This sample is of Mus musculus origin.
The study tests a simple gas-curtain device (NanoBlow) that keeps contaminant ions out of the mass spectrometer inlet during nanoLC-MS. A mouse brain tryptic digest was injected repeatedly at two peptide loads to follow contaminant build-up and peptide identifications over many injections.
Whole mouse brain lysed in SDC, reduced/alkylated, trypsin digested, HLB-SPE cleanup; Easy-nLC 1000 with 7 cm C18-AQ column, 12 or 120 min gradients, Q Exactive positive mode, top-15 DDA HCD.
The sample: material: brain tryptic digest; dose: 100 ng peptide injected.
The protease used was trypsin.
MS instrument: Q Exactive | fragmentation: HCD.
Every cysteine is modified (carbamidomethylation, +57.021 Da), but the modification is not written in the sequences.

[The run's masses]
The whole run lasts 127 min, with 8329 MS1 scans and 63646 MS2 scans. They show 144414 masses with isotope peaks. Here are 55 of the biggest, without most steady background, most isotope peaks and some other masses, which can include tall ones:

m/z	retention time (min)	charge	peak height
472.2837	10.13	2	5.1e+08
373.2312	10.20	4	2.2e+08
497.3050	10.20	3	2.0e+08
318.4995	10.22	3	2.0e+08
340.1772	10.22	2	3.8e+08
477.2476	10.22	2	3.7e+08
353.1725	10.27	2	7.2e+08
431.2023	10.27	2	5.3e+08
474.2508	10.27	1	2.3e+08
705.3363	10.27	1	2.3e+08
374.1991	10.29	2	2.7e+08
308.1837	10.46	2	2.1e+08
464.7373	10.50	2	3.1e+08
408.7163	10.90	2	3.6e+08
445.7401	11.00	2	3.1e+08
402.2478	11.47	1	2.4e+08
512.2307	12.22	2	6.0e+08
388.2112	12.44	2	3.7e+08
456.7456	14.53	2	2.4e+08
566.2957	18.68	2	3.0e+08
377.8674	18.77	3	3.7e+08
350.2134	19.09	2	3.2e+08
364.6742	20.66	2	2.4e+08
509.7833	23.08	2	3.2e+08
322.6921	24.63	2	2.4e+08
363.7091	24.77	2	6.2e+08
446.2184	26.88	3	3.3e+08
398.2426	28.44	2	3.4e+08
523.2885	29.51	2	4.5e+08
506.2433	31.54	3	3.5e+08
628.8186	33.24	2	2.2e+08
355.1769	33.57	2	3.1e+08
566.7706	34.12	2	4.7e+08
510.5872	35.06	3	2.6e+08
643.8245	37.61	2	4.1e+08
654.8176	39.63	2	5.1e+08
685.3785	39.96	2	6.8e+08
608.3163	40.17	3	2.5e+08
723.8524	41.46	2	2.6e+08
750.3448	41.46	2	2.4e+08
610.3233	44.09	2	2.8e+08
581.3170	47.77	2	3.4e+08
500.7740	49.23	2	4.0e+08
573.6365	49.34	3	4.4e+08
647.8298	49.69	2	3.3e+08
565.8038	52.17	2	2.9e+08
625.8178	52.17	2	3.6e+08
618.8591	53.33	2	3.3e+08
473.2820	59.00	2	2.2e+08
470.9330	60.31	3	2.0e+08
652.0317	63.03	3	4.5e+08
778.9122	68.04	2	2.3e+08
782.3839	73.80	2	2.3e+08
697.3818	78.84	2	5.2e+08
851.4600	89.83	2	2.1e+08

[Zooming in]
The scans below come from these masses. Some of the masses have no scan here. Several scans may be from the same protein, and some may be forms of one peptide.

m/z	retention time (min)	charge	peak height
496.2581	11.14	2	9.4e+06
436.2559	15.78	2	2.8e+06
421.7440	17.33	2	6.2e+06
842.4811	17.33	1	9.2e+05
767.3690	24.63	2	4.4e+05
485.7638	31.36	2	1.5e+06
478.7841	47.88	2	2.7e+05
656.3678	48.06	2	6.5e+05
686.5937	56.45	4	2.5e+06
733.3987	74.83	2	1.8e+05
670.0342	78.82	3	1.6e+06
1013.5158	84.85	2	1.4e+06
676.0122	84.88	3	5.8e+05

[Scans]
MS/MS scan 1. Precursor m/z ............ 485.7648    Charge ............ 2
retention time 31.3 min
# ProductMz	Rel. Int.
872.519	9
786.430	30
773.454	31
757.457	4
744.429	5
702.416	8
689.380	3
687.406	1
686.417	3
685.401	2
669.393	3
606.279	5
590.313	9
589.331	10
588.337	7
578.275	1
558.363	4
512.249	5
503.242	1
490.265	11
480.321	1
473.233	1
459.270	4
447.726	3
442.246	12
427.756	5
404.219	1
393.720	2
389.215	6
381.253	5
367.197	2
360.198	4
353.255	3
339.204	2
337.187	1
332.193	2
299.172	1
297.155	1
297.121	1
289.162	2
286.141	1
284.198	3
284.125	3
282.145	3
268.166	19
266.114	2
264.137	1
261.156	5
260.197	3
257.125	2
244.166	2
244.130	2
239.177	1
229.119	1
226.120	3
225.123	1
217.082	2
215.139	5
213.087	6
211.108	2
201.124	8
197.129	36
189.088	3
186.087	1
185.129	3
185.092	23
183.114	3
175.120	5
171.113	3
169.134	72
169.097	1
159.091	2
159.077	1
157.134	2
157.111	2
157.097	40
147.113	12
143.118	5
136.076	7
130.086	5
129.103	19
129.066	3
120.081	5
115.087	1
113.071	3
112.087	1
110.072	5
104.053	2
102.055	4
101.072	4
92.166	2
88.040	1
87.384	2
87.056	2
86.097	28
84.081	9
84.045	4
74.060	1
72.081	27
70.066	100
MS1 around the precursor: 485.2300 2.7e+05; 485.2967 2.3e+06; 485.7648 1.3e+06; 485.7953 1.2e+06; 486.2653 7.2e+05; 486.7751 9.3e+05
Top hit: SPPVMVAGGR (prob. 99%)
From: Flotillin-1 (Flot1, O08917)
Annotated peaks: 70.066: imm(P), 72.081: imm(V), 104.053: imm(M), 112.087: imm(R-NH3), 157.097: a(2), 157.111: y(1)-H2O, 175.120: y(1), 185.092: b(2), 186.087: internal-AGG, 264.137: b(3)-H2O, 282.145: b(3), 289.162: y(3), 360.198: y(4), 393.720: y(8)++, 442.246: y(9)++, 459.270: y(5), 512.249: b(5), 590.313: y(6), 689.380: y(7), 786.430: y(8)
Probable second peptide in the scan: DPAQGQLLK/2 at m/z 485.28, with 147.113: y(1), 213.087: b(2), 260.197: y(2), 284.125: b(3), 558.363: y(5), 686.417: y(6), 757.457: y(7)

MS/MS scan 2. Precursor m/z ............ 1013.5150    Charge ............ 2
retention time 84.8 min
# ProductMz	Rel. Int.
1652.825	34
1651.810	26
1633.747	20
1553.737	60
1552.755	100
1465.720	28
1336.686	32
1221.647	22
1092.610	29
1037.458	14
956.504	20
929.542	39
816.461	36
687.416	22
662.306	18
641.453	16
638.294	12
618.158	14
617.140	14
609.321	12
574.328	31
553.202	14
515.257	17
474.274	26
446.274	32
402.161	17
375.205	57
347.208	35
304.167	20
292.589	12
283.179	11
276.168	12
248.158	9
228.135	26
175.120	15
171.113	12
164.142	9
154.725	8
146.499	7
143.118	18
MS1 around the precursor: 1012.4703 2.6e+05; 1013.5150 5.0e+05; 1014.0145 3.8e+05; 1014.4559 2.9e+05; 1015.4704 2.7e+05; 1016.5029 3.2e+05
Top hit: AVGFVSEDEYLEIQGITR (prob. 99%)
From: Neurotrimin (Ntm, Q99PJ0)
Annotated peaks: 143.118: a(2), 171.113: b(2), 175.120: y(1), 228.135: b(3), 276.168: y(2), 304.167: internal-VGF, 347.208: a(4), 375.205: b(4), 446.274: y(4), 474.274: b(5), 574.328: y(5), 687.416: y(6), 816.461: y(7), 929.542: y(8), 1092.610: y(9), 1221.647: y(10), 1336.686: y(11), 1465.720: y(12), 1552.755: y(13), 1651.810: y(14), 1652.825: y(14) M+1

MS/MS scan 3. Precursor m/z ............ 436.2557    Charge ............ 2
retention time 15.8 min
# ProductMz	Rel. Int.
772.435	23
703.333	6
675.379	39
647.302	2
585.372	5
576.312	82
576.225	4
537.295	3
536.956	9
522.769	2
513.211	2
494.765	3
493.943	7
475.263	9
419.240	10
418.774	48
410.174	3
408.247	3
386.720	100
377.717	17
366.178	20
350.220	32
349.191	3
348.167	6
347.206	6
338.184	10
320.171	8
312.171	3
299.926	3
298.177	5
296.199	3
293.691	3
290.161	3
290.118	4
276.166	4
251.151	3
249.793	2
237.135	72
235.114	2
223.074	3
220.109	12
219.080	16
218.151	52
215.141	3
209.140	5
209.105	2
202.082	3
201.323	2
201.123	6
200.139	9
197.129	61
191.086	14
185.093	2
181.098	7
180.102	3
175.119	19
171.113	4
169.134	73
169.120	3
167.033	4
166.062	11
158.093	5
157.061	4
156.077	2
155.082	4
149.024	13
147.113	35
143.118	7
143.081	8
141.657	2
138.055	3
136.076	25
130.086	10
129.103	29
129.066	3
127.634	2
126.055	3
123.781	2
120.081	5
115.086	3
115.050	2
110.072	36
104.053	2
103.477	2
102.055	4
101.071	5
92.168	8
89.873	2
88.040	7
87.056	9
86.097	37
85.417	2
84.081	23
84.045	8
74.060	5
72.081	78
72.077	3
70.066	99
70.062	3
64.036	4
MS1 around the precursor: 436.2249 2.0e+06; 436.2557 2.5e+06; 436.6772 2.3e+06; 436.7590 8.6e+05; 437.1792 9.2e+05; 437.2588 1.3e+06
Top hit: VPVTQATR (prob. 99%)
From: Protein transport protein Sec23A (Sec23a, Q01405)
Annotated peaks: 70.066: imm(P), 72.081: imm(V), 74.060: imm(T), 84.045: imm(Q-NH3), 101.071: imm(Q), 158.093: y(1)-NH3, 169.134: a(2), 175.119: y(1), 197.129: b(2), 201.123: internal-VT, 276.166: y(2), 296.199: b(3), 298.177: internal-PVT, 347.206: y(3), 377.717: y(7)-H2O++, 386.720: y(7)++, 475.263: y(4), 576.312: y(5), 675.379: y(6), 772.435: y(7)

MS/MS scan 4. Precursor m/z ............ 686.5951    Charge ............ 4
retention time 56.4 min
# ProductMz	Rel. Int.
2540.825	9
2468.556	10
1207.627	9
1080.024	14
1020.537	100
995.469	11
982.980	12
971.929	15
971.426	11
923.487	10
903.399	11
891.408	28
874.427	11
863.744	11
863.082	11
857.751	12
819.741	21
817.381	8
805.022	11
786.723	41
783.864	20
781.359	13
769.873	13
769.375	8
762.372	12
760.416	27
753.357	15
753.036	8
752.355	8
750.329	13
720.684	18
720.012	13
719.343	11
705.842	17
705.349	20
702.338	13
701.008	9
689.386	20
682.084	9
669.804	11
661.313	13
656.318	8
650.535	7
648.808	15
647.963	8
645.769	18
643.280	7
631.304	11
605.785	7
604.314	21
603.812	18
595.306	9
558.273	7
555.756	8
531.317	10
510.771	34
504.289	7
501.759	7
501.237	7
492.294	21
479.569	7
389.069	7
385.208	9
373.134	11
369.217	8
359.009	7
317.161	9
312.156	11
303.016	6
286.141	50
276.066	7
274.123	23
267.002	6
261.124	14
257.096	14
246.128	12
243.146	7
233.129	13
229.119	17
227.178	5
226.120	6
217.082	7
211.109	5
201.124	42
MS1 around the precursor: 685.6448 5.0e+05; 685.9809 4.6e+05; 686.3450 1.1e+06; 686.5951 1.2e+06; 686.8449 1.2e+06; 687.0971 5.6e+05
Top hit: GVEVTVGHEQEEGGKWPYAGTAEAIK picked at isotope +1 (prob. 75%); or GVEVTVGHEQ(deam)EEGGKWPYAGTAEAIK (prob. 10%)
The 1 Da shift has two readings: isotope or deamidation.
From: Glutamine amidotransferase-like class 1 domain-containing protein 3, mitochondrial (Gatd3, Q9D172)
Annotated peaks, taking the likeliest candidate: 243.146: internal-GGK, 286.141: b(3), 373.134: internal-EEGG, 385.208: b(4), 510.771: y(10)++, 531.317: y(5), 595.306: y(11)-NH3++, 603.812: y(11)++, 604.314: y(11)++ M+1, 682.084: precursor-NH3++++, 689.386: y(7), 701.008: y(19)+++, 720.012: y(20)+++, 753.036: y(21)+++, 760.416: y(8), 786.723: y(22)+++, 819.741: y(23)+++, 923.487: y(9), 1020.537: y(10)

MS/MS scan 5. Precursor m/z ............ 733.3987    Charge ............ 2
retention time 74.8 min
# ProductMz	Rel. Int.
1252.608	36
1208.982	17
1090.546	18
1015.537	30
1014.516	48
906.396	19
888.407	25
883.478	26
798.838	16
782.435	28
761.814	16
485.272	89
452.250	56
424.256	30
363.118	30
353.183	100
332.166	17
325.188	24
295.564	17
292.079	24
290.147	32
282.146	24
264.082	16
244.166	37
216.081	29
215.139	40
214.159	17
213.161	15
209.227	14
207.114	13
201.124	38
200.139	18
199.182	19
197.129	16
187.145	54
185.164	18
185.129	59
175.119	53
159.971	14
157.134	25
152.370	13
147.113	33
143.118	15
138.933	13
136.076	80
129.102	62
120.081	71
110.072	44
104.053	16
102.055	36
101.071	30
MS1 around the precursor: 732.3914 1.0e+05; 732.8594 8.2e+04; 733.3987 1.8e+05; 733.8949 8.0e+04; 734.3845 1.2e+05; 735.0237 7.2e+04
Top hit: (pyro)-QGIAVMTPTVPGSPK (prob. 99%)
From: SH3 and multiple ankyrin repeat domains protein 2 (Shank2, Q80Z38)
Annotated peaks: 101.071: imm(Q), 104.053: imm(M), 129.102: y(1)-H2O, 147.113: y(1), 244.166: y(2), 282.146: b(3), 325.188: a(4), 332.166: internal-VMT, 353.183: b(4), 424.256: a(5), 452.250: b(5), 485.272: y(5), 782.435: y(8), 883.478: y(9), 1014.516: y(10)

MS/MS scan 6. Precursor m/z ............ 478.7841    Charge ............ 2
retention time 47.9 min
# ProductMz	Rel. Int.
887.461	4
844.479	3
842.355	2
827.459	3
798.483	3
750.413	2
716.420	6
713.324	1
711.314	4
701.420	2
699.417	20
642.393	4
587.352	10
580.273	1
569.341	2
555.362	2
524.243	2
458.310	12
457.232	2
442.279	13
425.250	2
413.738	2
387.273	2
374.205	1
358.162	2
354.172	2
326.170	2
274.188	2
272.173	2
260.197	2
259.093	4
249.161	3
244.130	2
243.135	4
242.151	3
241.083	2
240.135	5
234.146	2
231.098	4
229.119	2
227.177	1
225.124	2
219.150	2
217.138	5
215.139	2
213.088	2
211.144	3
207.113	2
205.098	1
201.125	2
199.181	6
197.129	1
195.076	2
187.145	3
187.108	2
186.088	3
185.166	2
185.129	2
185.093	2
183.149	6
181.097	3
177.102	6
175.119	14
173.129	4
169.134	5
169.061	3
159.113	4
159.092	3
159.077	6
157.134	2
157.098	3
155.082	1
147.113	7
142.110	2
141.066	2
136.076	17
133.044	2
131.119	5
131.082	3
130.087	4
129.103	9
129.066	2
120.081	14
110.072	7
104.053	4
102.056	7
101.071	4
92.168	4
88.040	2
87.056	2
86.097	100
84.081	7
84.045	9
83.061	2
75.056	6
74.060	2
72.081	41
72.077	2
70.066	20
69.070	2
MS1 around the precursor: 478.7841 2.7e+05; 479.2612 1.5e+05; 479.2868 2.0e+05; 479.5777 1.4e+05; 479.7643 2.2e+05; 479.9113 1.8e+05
Top hit: ASVGSLPGLR (prob. 99%)
From: G-protein-signaling modulator 1 (Gpsm1, Q6IR34)
Annotated peaks: 70.066: imm(P), 72.081: imm(V), 86.097: imm(L/I), 129.103: internal-VG-CO, 131.082: a(2), 141.066: b(2)-H2O, 155.082: internal-PG, 157.098: internal-VG, 159.077: b(2), 159.113: internal-SV-CO, 173.129: internal-SL-CO, 175.119: y(1), 183.149: internal-LP-CO, 187.108: internal-SV, 201.125: internal-SL, 211.144: internal-LP, 240.135: b(3)-H2O, 244.130: internal-SVG, 425.250: y(4)-NH3, 442.279: y(4), 555.362: y(5), 642.393: y(6), 699.417: y(7), 798.483: y(8)

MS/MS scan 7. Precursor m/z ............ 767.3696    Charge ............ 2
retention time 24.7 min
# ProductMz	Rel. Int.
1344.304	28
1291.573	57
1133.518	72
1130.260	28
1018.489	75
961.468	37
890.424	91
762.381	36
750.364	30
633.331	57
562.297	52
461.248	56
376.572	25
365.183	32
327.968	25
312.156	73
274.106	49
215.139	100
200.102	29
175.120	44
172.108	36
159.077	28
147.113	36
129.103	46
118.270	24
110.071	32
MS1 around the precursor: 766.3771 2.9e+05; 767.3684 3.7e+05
Top hit: ELSADGAQEATGTQR (prob. 99%)
From: Ubiquitin carboxyl-terminal hydrolase 8 (Usp8, Q80U87)
Annotated peaks: 159.077: internal-SA, 172.108: internal-AQ-CO, 175.120: y(1), 200.102: internal-AQ, 215.139: a(2), 274.106: internal-SAD, 312.156: b(3)-H2O, 461.248: y(4), 562.297: y(5), 633.331: y(6), 762.381: y(7), 890.424: y(8), 961.468: y(9), 1018.489: y(10), 1133.518: y(11), 1291.573: y(13)

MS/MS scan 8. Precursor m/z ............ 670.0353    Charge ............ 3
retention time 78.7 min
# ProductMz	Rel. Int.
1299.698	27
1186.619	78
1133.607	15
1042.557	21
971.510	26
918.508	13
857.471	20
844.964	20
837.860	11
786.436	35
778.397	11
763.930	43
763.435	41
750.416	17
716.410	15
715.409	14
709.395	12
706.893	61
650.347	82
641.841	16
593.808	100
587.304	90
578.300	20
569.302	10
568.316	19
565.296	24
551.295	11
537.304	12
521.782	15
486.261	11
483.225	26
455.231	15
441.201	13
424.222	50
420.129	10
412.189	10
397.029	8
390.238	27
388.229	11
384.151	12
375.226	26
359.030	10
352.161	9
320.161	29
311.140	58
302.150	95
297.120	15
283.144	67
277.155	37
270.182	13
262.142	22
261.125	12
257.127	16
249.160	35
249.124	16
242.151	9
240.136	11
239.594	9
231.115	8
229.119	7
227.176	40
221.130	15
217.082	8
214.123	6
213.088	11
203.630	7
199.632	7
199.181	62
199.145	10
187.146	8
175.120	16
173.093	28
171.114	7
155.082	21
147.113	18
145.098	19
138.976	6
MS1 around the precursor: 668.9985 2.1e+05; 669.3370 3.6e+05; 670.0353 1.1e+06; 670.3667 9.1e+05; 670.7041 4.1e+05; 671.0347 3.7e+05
Top hit: ATFYLLIGSANAAKPDLDK (prob. 99%)
From: Mitochondrial import receptor subunit TOM70 (Tomm70, Q9CZW5)
Annotated peaks: 145.098: a(2), 147.113: y(1), 155.082: b(2)-H2O, 171.114: internal-IG, 173.093: b(2), 199.181: internal-LL-CO, 213.088: internal-PD, 221.130: internal-TF-CO, 227.176: internal-LL, 229.119: internal-DL, 231.115: internal-TF-H2O, 249.124: internal-TF, 249.160: internal-YL-CO, 257.127: internal-ANA, 262.142: y(2), 277.155: internal-YL, 283.144: internal-FY-CO, 302.150: b(3)-H2O, 311.140: internal-FY, 320.161: b(3), 375.226: y(3), 390.238: internal-YLL, 412.189: internal-TFY, 424.222: internal-FYL, 441.201: internal-PDLD, 455.231: a(4), 483.225: b(4), 486.261: y(9)++, 521.782: y(10)++, 565.296: y(11)++, 569.302: y(5)-H2O, 578.300: b(5)-H2O, 587.304: y(5), 593.808: y(12)++, 641.841: y(13)-NH3++, 650.347: y(13)++, 706.893: y(14)++, 709.395: b(6), 715.409: y(6), 763.435: y(15)++, 786.436: y(7), 844.964: y(16)++, 857.471: y(8), 918.508: y(17)++, 971.510: y(9), 1042.557: y(10), 1133.607: b(11)-H2O, 1186.619: y(12), 1299.698: y(13)

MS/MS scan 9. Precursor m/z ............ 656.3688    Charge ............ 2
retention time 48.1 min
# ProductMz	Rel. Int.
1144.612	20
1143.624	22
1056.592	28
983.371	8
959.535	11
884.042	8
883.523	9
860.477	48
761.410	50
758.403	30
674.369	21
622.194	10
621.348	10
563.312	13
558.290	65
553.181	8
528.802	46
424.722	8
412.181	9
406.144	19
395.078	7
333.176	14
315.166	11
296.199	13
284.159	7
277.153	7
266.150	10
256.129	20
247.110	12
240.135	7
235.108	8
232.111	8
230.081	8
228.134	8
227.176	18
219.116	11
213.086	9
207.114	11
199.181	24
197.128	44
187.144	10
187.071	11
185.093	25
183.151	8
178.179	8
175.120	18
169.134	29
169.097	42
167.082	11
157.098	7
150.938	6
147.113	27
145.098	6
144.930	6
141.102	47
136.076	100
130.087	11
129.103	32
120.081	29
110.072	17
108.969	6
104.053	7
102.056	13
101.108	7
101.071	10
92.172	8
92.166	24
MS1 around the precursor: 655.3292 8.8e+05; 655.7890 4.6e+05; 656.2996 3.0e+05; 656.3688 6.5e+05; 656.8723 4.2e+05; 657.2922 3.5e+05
Top hit: APSPVVSPTELSK (prob. 99%)
From: SH3 and multiple ankyrin repeat domains protein 2 (Shank2, Q80Z38)
Annotated peaks: 101.108: imm(K), 102.056: imm(E), 129.103: y(1)-H2O, 130.087: y(1)-NH3, 141.102: a(2), 147.113: y(1), 169.097: b(2), 228.134: a(3), 256.129: b(3), 266.150: internal-SPV-H2O, 284.159: internal-SPV, 296.199: internal-PVV, 528.802: y(10)++, 563.312: y(11)-H2O++, 674.369: y(6), 761.410: y(7), 860.477: y(8), 959.535: y(9), 1056.592: y(10), 1143.624: y(11)

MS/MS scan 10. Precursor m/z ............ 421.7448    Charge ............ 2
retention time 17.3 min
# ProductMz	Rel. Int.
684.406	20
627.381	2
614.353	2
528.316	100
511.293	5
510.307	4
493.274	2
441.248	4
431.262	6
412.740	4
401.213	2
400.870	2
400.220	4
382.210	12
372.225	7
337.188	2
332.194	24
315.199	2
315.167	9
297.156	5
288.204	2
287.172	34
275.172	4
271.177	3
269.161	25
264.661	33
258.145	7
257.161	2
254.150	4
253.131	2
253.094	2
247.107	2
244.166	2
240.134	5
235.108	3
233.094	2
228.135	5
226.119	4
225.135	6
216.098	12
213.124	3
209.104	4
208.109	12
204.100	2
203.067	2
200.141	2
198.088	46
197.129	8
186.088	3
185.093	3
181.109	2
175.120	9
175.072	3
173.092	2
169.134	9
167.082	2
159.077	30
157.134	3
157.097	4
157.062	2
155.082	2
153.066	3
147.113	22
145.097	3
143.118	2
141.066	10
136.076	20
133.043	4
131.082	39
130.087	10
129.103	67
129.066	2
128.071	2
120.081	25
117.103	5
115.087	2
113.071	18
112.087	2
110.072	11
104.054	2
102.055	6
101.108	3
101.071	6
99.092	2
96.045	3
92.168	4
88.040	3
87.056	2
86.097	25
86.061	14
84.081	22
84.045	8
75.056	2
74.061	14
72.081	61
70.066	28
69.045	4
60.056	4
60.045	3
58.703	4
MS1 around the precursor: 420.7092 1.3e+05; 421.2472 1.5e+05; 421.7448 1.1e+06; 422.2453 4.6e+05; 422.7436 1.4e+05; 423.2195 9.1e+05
Top hit: GTGVPVGQK (prob. 99%)
From: Neurotrimin (Ntm, Q99PJ0)
Annotated peaks: 70.066: imm(P), 72.081: imm(V), 74.061: imm(T), 84.045: imm(Q-NH3), 84.081: imm(K-NH3), 101.071: imm(Q), 101.108: imm(K), 129.103: y(1)-H2O, 130.087: y(1)-NH3, 131.082: a(2), 141.066: b(2)-H2O, 147.113: y(1), 157.097: internal-GV, 159.077: b(2), 169.134: internal-VP-CO, 186.088: internal-GQ, 197.129: internal-VP, 198.088: b(3)-H2O, 216.098: b(3), 254.150: internal-GVP, 257.161: y(2)-H2O, 258.145: y(2)-NH3, 264.661: y(5)++, 275.172: y(2), 287.172: a(4), 297.156: b(4)-H2O, 315.167: b(4), 332.194: y(3), 382.210: internal-PVGQ, 412.740: precursor-H2O++, 431.262: y(4), 493.274: b(6)-H2O, 511.293: b(6), 528.316: y(5), 627.381: y(6), 684.406: y(7)

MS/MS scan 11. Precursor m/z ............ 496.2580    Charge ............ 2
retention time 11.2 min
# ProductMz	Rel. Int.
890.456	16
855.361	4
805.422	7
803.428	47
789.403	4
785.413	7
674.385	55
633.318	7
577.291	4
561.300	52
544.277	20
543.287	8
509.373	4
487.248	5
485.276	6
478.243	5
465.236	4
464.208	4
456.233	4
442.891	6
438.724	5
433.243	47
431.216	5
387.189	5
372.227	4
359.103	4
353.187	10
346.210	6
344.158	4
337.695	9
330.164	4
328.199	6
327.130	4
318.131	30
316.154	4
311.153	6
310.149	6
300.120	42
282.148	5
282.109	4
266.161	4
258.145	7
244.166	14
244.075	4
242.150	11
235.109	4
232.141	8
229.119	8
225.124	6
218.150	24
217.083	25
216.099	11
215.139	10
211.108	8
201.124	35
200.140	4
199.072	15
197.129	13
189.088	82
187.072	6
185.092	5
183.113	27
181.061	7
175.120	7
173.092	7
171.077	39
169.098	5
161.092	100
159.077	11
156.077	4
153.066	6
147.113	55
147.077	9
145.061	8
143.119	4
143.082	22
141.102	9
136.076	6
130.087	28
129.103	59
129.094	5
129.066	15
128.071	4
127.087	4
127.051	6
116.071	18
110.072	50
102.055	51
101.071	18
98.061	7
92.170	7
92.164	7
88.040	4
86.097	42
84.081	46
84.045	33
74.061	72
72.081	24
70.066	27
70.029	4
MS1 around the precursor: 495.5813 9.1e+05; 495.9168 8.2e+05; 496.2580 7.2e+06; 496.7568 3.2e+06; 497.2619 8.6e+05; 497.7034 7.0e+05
Top hit: TSEIQSQAK (prob. 99%)
From: Apolipoprotein A-II (Apoa2, P09813)
Annotated peaks: 74.061: a(1), 84.045: imm(E-H2O), 84.081: imm(K-NH3), 86.097: imm(L/I), 101.071: imm(Q), 102.055: imm(E), 129.103: y(1)-H2O, 130.087: y(1)-NH3, 147.113: y(1), 161.092: a(2), 171.077: b(2)-H2O, 189.088: b(2), 199.072: internal-SE-H2O, 200.140: y(2)-H2O, 201.124: y(2)-NH3, 216.099: internal-QS, 217.083: internal-SE, 218.150: y(2), 242.150: internal-IQ, 300.120: b(3)-H2O, 318.131: b(3), 328.199: y(3)-H2O, 330.164: internal-SEI, 337.695: y(6)++, 344.158: internal-QSQ, 346.210: y(3), 431.216: b(4), 433.243: y(4), 487.248: precursor-H2O++, 543.287: y(5)-H2O, 544.277: y(5)-NH3, 561.300: y(5), 674.385: y(6), 785.413: y(7)-H2O, 803.428: y(7), 890.456: y(8)

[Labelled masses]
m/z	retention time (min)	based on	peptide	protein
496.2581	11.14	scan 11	TSEIQSQAK	Apoa2
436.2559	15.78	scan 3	VPVTQATR	Sec23a
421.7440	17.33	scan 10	GTGVPVGQK	Ntm
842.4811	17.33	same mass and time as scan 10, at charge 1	GTGVPVGQK	Ntm
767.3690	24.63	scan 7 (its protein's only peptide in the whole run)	ELSADGAQEATGTQR	Usp8 (rests on one peptide)
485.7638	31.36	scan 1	SPPVMVAGGR	Flot1
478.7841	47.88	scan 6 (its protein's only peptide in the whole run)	ASVGSLPGLR	Gpsm1 (rests on one peptide)
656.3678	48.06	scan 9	APSPVVSPTELSK	Shank2
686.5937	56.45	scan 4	GVEVTVGHEQEEGGKWPYAGTAEAIK picked at isotope +1 (uncertain)	Gatd3
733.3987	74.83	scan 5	(pyro)-QGIAVMTPTVPGSPK	Shank2
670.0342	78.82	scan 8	ATFYLLIGSANAAKPDLDK	Tomm70
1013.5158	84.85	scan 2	AVGFVSEDEYLEIQGITR	Ntm
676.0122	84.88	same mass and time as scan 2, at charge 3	AVGFVSEDEYLEIQGITR	Ntm

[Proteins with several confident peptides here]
- Scans 2 and 10: 2 peptides of Neurotrimin (Ntm, Q99PJ0). These scans cover residues 176-193 and 230-238 of its 344 residues.
- Scans 5 and 9: 2 peptides of SH3 and multiple ankyrin repeat domains protein 2 (Shank2, Q80Z38). These scans cover residues 444-458 and 1332-1344 of its 1476 residues.